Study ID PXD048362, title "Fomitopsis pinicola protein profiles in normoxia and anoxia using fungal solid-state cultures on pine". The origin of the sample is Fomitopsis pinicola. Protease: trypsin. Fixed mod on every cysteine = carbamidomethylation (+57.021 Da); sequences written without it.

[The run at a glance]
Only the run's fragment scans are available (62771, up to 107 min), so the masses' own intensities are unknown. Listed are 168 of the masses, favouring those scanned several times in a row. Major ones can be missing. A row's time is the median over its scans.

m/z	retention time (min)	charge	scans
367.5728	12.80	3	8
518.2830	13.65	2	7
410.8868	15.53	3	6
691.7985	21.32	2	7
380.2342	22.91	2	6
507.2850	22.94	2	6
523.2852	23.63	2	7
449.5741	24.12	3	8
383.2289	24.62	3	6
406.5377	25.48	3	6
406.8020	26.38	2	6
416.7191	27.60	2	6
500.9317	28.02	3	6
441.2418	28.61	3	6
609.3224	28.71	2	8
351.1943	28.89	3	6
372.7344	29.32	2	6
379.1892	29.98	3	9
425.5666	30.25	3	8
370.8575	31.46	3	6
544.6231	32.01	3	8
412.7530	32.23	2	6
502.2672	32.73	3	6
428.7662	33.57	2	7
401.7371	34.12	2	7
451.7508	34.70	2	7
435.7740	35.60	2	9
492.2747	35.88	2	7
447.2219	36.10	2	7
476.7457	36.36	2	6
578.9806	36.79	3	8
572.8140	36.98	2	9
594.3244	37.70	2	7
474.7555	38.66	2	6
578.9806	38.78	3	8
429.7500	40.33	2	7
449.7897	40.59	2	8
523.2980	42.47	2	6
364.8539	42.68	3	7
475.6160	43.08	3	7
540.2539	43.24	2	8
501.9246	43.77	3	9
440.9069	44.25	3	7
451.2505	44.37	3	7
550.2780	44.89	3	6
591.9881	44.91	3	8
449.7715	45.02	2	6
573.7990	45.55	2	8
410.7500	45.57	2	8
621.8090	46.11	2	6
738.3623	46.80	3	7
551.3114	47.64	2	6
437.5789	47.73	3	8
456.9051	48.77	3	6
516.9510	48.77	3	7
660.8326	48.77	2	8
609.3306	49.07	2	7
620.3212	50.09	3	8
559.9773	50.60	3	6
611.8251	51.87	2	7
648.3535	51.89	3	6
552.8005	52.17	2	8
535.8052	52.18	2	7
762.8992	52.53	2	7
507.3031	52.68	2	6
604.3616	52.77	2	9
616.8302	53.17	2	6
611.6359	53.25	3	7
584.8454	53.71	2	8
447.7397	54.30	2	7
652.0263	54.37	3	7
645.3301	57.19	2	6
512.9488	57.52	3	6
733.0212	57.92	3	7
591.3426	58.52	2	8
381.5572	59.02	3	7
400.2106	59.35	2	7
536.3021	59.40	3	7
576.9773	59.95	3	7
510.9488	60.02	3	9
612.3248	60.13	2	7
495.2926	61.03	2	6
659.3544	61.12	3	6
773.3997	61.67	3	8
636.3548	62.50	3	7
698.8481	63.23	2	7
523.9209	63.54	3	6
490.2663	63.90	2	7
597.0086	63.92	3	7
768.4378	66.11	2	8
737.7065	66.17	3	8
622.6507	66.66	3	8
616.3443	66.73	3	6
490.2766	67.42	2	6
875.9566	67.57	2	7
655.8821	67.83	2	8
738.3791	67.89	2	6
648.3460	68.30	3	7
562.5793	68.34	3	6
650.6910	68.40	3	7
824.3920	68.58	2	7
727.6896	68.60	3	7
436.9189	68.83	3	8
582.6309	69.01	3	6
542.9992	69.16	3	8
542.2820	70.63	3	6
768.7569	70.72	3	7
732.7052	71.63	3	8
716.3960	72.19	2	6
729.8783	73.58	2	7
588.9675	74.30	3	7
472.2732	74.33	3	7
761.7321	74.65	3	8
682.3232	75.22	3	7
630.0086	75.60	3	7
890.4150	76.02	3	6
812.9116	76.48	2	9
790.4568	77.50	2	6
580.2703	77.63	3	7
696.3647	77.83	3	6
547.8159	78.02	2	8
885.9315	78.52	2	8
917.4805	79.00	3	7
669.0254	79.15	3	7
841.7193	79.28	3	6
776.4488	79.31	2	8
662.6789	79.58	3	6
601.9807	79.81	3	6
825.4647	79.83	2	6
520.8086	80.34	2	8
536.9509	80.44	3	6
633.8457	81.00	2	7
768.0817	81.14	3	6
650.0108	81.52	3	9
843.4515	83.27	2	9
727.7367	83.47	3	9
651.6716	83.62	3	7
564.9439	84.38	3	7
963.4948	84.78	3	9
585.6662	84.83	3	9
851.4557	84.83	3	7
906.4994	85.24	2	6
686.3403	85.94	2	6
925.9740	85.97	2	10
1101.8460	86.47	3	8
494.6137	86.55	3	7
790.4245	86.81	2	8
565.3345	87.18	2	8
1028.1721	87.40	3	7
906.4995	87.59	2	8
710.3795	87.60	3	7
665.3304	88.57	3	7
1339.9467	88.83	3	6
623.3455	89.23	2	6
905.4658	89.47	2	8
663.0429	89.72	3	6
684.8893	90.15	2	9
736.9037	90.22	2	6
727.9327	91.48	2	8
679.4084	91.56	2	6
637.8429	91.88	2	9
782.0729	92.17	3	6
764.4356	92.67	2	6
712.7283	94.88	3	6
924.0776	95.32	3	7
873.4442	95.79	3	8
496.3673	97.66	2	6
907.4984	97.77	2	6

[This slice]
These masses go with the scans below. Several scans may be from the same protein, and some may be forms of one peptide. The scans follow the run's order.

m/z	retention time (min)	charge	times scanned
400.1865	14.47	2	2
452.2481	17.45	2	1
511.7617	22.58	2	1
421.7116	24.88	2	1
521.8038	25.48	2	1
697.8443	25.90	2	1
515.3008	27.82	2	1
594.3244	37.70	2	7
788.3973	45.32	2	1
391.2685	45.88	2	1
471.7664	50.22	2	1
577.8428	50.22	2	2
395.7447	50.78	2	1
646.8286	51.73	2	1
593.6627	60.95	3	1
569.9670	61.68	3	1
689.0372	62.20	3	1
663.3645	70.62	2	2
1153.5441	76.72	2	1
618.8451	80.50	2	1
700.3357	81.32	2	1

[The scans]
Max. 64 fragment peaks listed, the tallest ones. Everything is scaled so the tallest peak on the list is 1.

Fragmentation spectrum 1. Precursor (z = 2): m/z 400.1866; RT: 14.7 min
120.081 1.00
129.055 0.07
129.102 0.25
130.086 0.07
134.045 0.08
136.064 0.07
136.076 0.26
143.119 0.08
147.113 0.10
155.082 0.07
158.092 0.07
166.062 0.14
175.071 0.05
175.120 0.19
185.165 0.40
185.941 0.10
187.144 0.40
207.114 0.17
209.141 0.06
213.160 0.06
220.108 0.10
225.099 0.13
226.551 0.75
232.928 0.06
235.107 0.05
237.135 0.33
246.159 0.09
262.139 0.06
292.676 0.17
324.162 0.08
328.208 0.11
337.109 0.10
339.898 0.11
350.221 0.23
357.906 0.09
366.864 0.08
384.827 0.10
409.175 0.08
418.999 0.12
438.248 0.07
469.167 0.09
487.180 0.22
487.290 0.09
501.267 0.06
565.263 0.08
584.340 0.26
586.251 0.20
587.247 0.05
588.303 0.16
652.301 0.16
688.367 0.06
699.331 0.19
Peak identities: 147.113 = y1, 262.139 = y2, 409.175 = y3, 565.263 = y5, 652.301 = y6, 235.107 = b2, 129.102 = y1-H2O, 130.086 = y1-NH3, 501.267 = y5-CH4SO, 207.114 = a2, 120.081 = imm F
Putative peptide: FSGVM(+15.99)DK
Probability: 99%
Protein: Prohibitin (FOMPIDRAFT_1021898, S8EGB5, Fomitopsis schrenkii)

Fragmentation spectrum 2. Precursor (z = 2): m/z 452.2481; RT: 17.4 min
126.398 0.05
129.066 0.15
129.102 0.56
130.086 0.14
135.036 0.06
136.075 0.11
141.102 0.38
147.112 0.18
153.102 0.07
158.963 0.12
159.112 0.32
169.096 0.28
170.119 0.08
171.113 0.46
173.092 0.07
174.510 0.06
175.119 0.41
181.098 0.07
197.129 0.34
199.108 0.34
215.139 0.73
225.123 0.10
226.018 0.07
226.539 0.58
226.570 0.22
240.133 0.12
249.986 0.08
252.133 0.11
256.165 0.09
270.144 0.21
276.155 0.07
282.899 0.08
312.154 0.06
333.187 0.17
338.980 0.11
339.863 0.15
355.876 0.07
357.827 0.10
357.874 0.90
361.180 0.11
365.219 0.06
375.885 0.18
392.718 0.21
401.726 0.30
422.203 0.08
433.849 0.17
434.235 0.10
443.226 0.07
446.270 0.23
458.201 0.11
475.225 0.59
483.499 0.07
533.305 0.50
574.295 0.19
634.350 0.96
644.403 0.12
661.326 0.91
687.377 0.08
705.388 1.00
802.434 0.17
Peak identities: 175.119 = y1, 333.187 = y3, 446.270 = y4, 533.305 = y5, 634.350 = y6, 705.388 = y7, 802.434 = y8, 401.726 = y8^2, 199.108 = b2, 270.144 = b3, 687.377 = y7-H2O, 392.718 = y8-H2O^2, 181.098 = b2-H2O, 252.133 = b3-H2O, 171.113 = a2
Putative peptide: TPATSLASR
Probability: 99%
Protein: Peptidase M20 dimerisation domain-containing protein (FOMPIDRAFT_1165018, S8E1F0, Fomitopsis schrenkii)

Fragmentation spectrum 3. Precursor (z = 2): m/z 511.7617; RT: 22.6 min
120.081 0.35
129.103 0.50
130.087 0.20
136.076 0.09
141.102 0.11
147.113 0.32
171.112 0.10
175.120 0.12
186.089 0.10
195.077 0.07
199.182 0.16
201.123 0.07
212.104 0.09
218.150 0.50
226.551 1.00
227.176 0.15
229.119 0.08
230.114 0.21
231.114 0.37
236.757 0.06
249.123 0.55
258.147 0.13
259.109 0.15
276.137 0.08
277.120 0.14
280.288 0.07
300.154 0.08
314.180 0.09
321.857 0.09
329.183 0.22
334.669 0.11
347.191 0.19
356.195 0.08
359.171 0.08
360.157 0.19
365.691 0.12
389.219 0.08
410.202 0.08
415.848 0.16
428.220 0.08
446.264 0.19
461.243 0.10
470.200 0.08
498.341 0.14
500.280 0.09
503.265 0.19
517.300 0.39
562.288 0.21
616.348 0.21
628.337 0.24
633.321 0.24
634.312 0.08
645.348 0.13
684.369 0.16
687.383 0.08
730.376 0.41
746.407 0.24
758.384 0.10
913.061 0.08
Peak identities: 147.113 = y1, 218.150 = y2, 347.191 = y3, 446.264 = y4, 517.300 = y5, 746.407 = y7, 277.120 = b2, 129.103 = y1-H2O, 130.087 = y1-NH3, 201.123 = y2-NH3, 329.183 = y3-H2O, 500.280 = y5-NH3, 628.337 = y6-NH3, 314.180 = y6-H2O^2, 259.109 = b2-H2O, 360.157 = b3-H2O, 249.123 = a2, 120.081 = imm F
Putative peptide: EFTQAVEAK
Probability: 99%
Protein: Prohibitin (FOMPIDRAFT_1021898, S8EGB5, Fomitopsis schrenkii)
Looks chimeric with: M(+15.99)KLNIANPATGEQK, 3+, precursor 510.94. Ions: 276.137 = b2, 503.265 = b4, 562.288 = y5, 616.348 = b5, 633.321 = y6, 730.376 = y7

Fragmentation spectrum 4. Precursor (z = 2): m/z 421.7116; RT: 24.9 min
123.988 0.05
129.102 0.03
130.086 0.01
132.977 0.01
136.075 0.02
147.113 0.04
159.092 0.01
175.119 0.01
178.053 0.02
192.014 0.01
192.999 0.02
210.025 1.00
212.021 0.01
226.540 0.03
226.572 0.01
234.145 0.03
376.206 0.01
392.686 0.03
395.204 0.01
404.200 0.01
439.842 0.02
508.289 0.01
Peak identities: 175.119 = y1, 395.204 = y3, 508.289 = y4, 136.075 = imm Y
Putative peptide: NGYLYGR
Probability: 90%
Protein: Peptidase M20 dimerisation domain-containing protein (FOMPIDRAFT_1165018, S8E1F0, Fomitopsis schrenkii)

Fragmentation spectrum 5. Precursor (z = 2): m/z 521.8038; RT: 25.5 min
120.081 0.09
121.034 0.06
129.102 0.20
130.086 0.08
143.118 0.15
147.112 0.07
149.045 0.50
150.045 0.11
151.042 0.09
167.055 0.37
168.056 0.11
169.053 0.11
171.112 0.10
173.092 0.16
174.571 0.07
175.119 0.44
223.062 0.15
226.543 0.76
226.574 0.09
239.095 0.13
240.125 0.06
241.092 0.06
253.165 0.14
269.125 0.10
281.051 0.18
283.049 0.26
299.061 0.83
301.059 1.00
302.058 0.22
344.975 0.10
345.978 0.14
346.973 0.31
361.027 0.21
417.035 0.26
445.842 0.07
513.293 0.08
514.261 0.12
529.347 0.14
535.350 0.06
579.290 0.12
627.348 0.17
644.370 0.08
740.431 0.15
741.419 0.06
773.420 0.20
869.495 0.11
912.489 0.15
Peak identities: 175.119 = y1, 529.347 = y4, 644.370 = y5, 773.420 = y6, 514.261 = b4, 627.348 = b5, 740.431 = b6, 912.489 = y7-NH3, 253.165 = b2-NH3, 513.293 = p-NH3^2
Putative peptide: IREDLLQR
Probability: 99%
Protein: Prohibitin (FOMPIDRAFT_1021898, S8EGB5, Fomitopsis schrenkii)

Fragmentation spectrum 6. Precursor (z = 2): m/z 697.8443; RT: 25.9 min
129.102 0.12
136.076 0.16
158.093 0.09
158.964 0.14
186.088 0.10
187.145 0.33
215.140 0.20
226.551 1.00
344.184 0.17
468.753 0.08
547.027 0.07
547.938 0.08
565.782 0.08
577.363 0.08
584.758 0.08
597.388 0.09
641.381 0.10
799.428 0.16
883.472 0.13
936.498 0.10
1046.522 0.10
Peak identities: 641.381 = y6, 883.472 = y8, 1046.522 = y9, 186.088 = b2, 158.093 = a2, 136.076 = imm Y
Putative peptide: NAYYNQAAPVQR
Probability: 90%
Protein: DUF302 domain-containing protein (FOMPIDRAFT_1036013, S8EA96, Fomitopsis schrenkii)

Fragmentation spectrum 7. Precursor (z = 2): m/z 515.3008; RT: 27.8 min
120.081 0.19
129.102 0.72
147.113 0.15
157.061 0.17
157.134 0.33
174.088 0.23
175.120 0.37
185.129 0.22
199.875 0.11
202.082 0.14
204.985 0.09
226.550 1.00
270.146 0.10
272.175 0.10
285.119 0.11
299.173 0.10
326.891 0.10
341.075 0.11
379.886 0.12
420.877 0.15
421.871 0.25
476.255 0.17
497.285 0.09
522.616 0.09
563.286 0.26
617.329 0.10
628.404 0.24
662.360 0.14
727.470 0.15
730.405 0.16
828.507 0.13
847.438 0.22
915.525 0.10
Peak identities: 147.113 = y1, 628.404 = y6, 727.470 = y7, 828.507 = y8, 202.082 = b2, 129.102 = y1-H2O, 285.119 = b3-H2O, 174.088 = a2
Putative peptide: NSTVIPATVK
Probability: 90%
Protein: Peptidase M20 dimerisation domain-containing protein (FOMPIDRAFT_1165018, S8E1F0, Fomitopsis schrenkii)
Looks chimeric with: ALNAVSPTMK, 2+, precursor 516.28. Ions: 185.129 = b2, 299.173 = b3, 476.255 = y4, 563.286 = y5, 847.438 = y8

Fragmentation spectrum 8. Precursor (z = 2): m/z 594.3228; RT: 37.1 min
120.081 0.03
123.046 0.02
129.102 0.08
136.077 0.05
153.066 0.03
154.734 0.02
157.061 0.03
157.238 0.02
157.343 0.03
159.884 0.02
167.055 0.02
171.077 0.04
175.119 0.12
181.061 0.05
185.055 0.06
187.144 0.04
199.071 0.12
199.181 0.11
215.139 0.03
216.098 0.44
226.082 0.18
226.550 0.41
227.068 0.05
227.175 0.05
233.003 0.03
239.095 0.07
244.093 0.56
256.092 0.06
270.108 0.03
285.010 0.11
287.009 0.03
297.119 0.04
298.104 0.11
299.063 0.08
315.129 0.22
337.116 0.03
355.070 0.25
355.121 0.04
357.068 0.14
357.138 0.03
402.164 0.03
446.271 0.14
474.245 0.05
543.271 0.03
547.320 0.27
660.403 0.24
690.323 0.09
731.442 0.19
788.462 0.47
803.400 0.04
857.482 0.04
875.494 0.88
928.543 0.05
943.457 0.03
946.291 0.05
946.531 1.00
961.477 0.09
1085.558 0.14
Peak identities: 175.119 = y1, 474.245 = y4, 690.323 = y6, 803.400 = y7, 961.477 = y9, 227.175 = b2, 943.457 = y9-H2O, 199.181 = a2
Putative peptide: LLGTLTDGQNR
Probability: 90%
Protein: Peptidase M20 dimerisation domain-containing protein (FOMPIDRAFT_1165018, S8E1F0, Fomitopsis schrenkii)
Looks chimeric with: NEASGALTGLTR, 2+, precursor 595.31. Ions: 244.093 = b2, 315.129 = b3, 402.164 = b4, 446.271 = y4, 547.320 = y5, 660.403 = y6, 731.442 = y7, 788.462 = y8, 875.494 = y9, 946.531 = y10

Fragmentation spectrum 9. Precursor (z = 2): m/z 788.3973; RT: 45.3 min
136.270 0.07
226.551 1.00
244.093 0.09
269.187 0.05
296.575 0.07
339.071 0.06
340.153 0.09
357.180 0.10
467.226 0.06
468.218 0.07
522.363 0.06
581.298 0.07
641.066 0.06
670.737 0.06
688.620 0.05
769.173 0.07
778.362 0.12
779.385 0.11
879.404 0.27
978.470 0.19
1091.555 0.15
Peak identities: 778.362 = y8, 879.404 = y9, 978.470 = y10, 1091.555 = y11, 244.093 = b2, 357.180 = b3, 340.153 = b3-NH3, 467.226 = b4-H2O, 581.298 = b5-NH3, 779.385 = p-H2O^2
Putative peptide: QDLQLVTGSGDESVK
Probability: 90%
Protein: Peptidase M20 dimerisation domain-containing protein (FOMPIDRAFT_1165018, S8E1F0, Fomitopsis schrenkii)

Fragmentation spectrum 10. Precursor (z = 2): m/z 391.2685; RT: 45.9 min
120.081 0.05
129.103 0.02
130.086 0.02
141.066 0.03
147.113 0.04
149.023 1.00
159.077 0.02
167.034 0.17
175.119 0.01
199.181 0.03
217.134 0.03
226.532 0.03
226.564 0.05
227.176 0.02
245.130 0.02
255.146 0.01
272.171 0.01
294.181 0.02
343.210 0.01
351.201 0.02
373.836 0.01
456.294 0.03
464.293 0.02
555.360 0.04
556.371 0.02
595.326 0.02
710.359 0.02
Peak identities: 175.119 = y1, 272.171 = y2, 343.210 = y3, 456.294 = y4, 555.360 = y5, 227.176 = b2, 255.146 = y2-NH3, 199.181 = a2
Putative peptide: LLVLAPR
Probability: 90%
Protein: DUF302 domain-containing protein (FOMPIDRAFT_1036013, S8EA96, Fomitopsis schrenkii)

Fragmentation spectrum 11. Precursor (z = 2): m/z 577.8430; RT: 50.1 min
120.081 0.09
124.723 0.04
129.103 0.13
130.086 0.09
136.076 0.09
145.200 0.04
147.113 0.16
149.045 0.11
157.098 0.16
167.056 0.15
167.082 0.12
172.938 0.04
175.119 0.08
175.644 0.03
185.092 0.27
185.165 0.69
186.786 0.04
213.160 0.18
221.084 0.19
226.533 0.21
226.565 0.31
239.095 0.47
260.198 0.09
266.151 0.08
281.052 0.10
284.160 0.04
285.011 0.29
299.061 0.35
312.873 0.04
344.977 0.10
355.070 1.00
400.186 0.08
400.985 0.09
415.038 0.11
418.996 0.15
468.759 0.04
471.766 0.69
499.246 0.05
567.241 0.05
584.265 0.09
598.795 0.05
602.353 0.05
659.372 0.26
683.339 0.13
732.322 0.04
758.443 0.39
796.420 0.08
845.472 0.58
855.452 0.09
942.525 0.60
Peak identities: 147.113 = y1, 260.198 = y2, 602.353 = y5, 659.372 = y6, 758.443 = y7, 845.472 = y8, 942.525 = y9, 471.766 = y9^2, 213.160 = b2, 796.420 = b8, 129.103 = y1-H2O, 130.086 = y1-NH3, 185.165 = a2, 157.098 = internal VG, 167.082 = internal PS-H2O, 185.092 = internal PS, 266.151 = internal PSV-H2O, 284.160 = internal PSV, 400.186 = internal VGNE, 584.265 = internal PSVGNE
Putative peptide: VLPSVGNEVLK
Probability: 99%
Protein: Prohibitin (FOMPIDRAFT_1021898, S8EGB5, Fomitopsis schrenkii)

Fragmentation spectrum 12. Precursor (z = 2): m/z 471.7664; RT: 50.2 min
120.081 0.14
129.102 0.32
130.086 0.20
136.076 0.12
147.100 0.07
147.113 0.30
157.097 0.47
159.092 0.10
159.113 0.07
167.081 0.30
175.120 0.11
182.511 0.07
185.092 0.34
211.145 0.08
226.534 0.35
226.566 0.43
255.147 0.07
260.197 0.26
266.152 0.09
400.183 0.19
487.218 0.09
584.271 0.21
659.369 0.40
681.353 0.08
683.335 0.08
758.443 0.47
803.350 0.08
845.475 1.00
Against scan 11, the neutral mass is about 212.15 Da lighter. Shared peaks include scan 11's y1, y2, y6, y7 and y8. Shifted by that mass: scan 11's b8 to 584.271 (b6 here).
Peak identities: 147.113 = y1, 260.197 = y2, 659.369 = y6, 758.443 = y7, 845.475 = y8, 185.092 = b2, 584.271 = b6, 683.335 = b7, 129.102 = y1-H2O, 130.086 = y1-NH3, 167.081 = b2-H2O, 266.152 = b3-H2O, 157.097 = a2, 400.183 = internal VGNE
Putative peptide: PSVGNEVLK
Probability: 99%
Protein: Prohibitin (FOMPIDRAFT_1021898, S8EGB5, Fomitopsis schrenkii)

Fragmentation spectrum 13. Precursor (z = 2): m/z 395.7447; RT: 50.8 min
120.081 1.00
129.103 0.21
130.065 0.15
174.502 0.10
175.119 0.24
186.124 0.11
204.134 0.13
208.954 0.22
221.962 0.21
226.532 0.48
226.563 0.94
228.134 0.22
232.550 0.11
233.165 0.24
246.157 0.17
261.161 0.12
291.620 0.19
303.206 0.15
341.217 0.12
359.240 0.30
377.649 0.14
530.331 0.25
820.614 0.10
Peak identities: 204.134 = y2, 303.206 = y3, 530.331 = y5, 261.161 = b2, 129.103 = y1-H2O, 186.124 = y2-H2O, 233.165 = a2, 341.217 = internal LLN, 120.081 = imm F
Putative peptide: FLLNVGK
Probability: 40%
Protein: Peptidase M20 dimerisation domain-containing protein (FOMPIDRAFT_1165018, S8E1F0, Fomitopsis schrenkii), if the peptide is right

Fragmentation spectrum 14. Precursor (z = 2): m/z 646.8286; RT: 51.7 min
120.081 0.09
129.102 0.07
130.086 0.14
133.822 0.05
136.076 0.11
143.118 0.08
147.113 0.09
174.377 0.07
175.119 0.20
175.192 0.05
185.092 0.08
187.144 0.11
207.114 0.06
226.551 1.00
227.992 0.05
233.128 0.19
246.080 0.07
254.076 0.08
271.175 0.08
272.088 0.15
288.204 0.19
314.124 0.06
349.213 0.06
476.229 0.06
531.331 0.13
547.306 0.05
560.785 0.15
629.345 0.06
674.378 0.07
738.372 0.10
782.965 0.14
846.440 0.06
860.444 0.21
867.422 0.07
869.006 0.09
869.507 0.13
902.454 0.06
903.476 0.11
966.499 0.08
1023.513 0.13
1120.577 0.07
Peak identities: 175.119 = y1, 288.204 = y2, 674.378 = y6, 860.444 = y8, 1023.513 = y9, 1120.577 = y10, 560.785 = y10^2, 271.175 = y2-NH3, 136.076 = imm Y
Putative peptide: ATPYGETLGDLR
Probability: 99%
Protein: DUF302 domain-containing protein (FOMPIDRAFT_1036013, S8EA96, Fomitopsis schrenkii)

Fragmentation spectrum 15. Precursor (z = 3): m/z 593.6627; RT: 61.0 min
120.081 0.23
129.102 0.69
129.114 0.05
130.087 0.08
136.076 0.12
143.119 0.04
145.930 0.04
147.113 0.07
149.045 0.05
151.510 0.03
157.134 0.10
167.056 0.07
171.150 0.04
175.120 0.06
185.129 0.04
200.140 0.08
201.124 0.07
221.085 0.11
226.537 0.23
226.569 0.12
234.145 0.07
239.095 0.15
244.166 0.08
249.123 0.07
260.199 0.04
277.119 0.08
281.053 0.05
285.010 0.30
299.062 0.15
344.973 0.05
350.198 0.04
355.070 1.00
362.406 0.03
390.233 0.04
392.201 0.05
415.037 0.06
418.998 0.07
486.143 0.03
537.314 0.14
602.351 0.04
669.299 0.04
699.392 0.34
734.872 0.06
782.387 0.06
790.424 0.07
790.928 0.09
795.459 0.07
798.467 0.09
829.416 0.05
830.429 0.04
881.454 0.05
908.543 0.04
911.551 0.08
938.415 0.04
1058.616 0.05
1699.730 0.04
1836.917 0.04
Peak identities: 175.120 = y1, 602.351 = y4, 699.392 = y5, 350.198 = y5^2, 798.467 = y6, 911.551 = y7, 1058.616 = y8, 790.424 = y13^2, 200.140 = b2, 120.081 = imm F, 129.114 = imm R, 790.928 = y13^2 isotope
Putative peptide: AKPEGTHFLVPWLQR
Probability: 99%
Protein: Prohibitin (FOMPIDRAFT_1021898, S8EGB5, Fomitopsis schrenkii)

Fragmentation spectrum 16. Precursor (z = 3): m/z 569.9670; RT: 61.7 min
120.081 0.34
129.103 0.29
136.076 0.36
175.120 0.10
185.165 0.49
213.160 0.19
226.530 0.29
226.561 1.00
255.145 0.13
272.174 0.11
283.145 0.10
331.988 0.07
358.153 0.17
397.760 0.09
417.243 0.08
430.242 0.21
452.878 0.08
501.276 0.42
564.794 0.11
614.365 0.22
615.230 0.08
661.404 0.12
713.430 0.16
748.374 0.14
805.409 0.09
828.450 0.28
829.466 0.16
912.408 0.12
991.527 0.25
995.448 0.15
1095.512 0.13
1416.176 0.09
Peak identities: 175.120 = y1, 272.174 = y2, 430.242 = y4, 501.276 = y5, 614.365 = y6, 713.430 = y7, 828.450 = y8, 991.527 = y9, 564.794 = y10^2, 748.374 = y13^2, 213.160 = b2, 995.448 = b8, 255.145 = y2-NH3, 185.165 = a2, 358.153 = internal YGH, 120.081 = imm F, 136.076 = imm Y
Putative peptide: VLFYGHYDVIAASPR
Probability: 99%
Protein: Peptidase M20 dimerisation domain-containing protein (FOMPIDRAFT_1165018, S8E1F0, Fomitopsis schrenkii)

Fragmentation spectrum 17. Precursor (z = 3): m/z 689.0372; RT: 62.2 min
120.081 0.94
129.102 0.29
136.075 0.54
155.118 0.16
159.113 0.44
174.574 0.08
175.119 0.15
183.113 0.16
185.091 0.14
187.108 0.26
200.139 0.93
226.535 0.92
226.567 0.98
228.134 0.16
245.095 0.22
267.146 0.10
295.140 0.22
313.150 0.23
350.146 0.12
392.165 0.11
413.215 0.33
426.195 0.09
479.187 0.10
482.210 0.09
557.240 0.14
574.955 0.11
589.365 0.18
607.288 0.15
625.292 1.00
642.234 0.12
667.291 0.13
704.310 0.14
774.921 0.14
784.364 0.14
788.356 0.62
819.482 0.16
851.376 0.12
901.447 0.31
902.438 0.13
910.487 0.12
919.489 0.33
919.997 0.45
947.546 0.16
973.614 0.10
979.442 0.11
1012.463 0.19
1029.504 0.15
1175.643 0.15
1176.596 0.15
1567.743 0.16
Peak identities: 175.119 = y1, 589.365 = y5, 819.482 = y7, 947.546 = y8, 1175.643 = y10, 774.921 = y14^2, 919.489 = y17^2, 228.134 = b2, 910.487 = y17-H2O^2, 200.139 = a2, 919.997 = y17^2 isotope
Putative peptide: NISTTTGSKDLQMVSITLR
Probability: 90%
Protein: Prohibitin (FOMPIDRAFT_1021898, S8EGB5, Fomitopsis schrenkii)

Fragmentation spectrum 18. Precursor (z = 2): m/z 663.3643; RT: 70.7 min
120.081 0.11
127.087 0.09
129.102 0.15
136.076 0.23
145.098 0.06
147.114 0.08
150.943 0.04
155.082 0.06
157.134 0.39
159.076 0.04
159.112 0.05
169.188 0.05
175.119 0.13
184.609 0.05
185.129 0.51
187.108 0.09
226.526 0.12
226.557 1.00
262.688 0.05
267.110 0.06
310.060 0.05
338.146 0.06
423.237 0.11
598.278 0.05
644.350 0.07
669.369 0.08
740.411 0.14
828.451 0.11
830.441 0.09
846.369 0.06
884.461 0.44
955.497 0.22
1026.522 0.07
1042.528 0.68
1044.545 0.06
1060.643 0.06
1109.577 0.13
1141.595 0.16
Peak identities: 175.119 = y1, 423.237 = y3, 669.369 = y5, 740.411 = y6, 884.461 = y8, 955.497 = y9, 1042.528 = y10, 1141.595 = y11, 185.129 = b2, 157.134 = a2, 159.076 = internal SA, 159.112 = internal VS-CO, 187.108 = internal VS, 120.081 = imm F
Putative peptide: ALVSAGSAFVTFR
Probability: 99%
Protein: Prohibitin (FOMPIDRAFT_1021898, S8EGB5, Fomitopsis schrenkii)

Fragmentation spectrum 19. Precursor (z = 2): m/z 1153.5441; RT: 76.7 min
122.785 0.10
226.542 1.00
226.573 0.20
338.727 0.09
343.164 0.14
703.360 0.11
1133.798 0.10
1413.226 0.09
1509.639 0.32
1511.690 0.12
Peak identities: 703.360 = y7, 1509.639 = y15, 343.164 = b3
Putative peptide: NVEVIELPGYDGSDDAETVAGR
Probability: 60%
Protein: DUF302 domain-containing protein (FOMPIDRAFT_1036013, S8EA96, Fomitopsis schrenkii), if the peptide is right

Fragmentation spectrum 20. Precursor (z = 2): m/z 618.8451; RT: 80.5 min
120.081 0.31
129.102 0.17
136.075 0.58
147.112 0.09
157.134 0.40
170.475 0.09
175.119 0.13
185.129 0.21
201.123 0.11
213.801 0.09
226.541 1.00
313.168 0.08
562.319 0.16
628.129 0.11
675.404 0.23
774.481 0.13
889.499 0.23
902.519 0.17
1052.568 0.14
Peak identities: 147.112 = y1, 562.319 = y5, 675.404 = y6, 774.481 = y7, 889.499 = y8, 1052.568 = y9, 185.129 = b2, 129.102 = y1-H2O, 157.134 = a2, 201.123 = internal LS, 136.075 = imm Y
Putative peptide: ALYDVLSNITK
Probability: 99%
Protein: Peptidase M20 dimerisation domain-containing protein (FOMPIDRAFT_1165018, S8E1F0, Fomitopsis schrenkii)

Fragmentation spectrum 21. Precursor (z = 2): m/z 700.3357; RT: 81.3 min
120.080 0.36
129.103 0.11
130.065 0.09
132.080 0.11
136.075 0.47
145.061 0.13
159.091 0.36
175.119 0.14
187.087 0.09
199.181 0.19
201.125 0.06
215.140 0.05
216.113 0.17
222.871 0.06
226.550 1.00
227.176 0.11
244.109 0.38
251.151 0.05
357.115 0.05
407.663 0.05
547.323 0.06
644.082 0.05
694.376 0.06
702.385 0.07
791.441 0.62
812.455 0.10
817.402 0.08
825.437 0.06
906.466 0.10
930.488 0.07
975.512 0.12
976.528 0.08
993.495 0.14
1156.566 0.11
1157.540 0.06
Peak identities: 175.119 = y1, 547.323 = y5, 694.376 = y6, 791.441 = y7, 906.466 = y8, 993.495 = y9, 1156.566 = y10, 244.109 = b2, 216.113 = a2, 215.140 = internal TL, 120.080 = imm F, 136.075 = imm Y, 159.091 = imm W
Putative peptide: GWYSDPFTLTGR
Probability: 99%
Protein: Peptidase M20 dimerisation domain-containing protein (FOMPIDRAFT_1165018, S8E1F0, Fomitopsis schrenkii)

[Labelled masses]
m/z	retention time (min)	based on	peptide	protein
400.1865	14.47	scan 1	FSGVM(+15.99)DK	Prohibitin (S8EGB5)
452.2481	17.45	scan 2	TPATSLASR	Peptidase M20 dimerisation domain-containing protein (S8E1F0)
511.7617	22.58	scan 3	EFTQAVEAK	Prohibitin (S8EGB5)
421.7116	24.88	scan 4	NGYLYGR	Peptidase M20 dimerisation domain-containing protein (S8E1F0)
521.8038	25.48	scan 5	IREDLLQR	Prohibitin (S8EGB5)
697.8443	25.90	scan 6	NAYYNQAAPVQR	DUF302 domain-containing protein (S8EA96)
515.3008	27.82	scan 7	NSTVIPATVK	Peptidase M20 dimerisation domain-containing protein (S8E1F0)
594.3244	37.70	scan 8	LLGTLTDGQNR	Peptidase M20 dimerisation domain-containing protein (S8E1F0)
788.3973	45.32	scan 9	QDLQLVTGSGDESVK	Peptidase M20 dimerisation domain-containing protein (S8E1F0)
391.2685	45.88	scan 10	LLVLAPR	DUF302 domain-containing protein (S8EA96)
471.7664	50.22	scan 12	PSVGNEVLK	Prohibitin (S8EGB5)
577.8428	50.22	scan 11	VLPSVGNEVLK	Prohibitin (S8EGB5)
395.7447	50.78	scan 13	FLLNVGK (only a guess)	Peptidase M20 dimerisation domain-containing protein (S8E1F0), if the peptide is right
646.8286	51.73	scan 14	ATPYGETLGDLR	DUF302 domain-containing protein (S8EA96)
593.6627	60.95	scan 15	AKPEGTHFLVPWLQR	Prohibitin (S8EGB5)
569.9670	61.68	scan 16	VLFYGHYDVIAASPR	Peptidase M20 dimerisation domain-containing protein (S8E1F0)
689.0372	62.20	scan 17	NISTTTGSKDLQMVSITLR	Prohibitin (S8EGB5)
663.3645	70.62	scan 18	ALVSAGSAFVTFR	Prohibitin (S8EGB5)
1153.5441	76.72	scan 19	NVEVIELPGYDGSDDAETVAGR (uncertain)	DUF302 domain-containing protein (S8EA96), if the peptide is right
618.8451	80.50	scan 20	ALYDVLSNITK	Peptidase M20 dimerisation domain-containing protein (S8E1F0)
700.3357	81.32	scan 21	GWYSDPFTLTGR	Peptidase M20 dimerisation domain-containing protein (S8E1F0)

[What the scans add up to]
- Scans 1, 3, 5, 11, 12, 15, 17 and 18: 8 peptides of Prohibitin (FOMPIDRAFT_1021898, S8EGB5, Fomitopsis schrenkii). These scans cover residues 39-60, 72-90, 115-125, 147-154, 175-183 and 224-236 of its 272 residues.
- Scans 2, 4, 7, 8, 9, 16, 20 and 21: 8 peptides of Peptidase M20 dimerisation domain-containing protein (FOMPIDRAFT_1165018, S8E1F0, Fomitopsis schrenkii). These scans cover residues 294-308, 568-601, 717-727, 746-765 and 783-792 of its 944 residues. Scan 13 may belong here too.
- Scans 6, 10 and 14: 3 peptides of DUF302 domain-containing protein (FOMPIDRAFT_1036013, S8EA96, Fomitopsis schrenkii). These scans cover residues 80-91 and 283-301 of its 702 residues. Scan 19 may belong here too.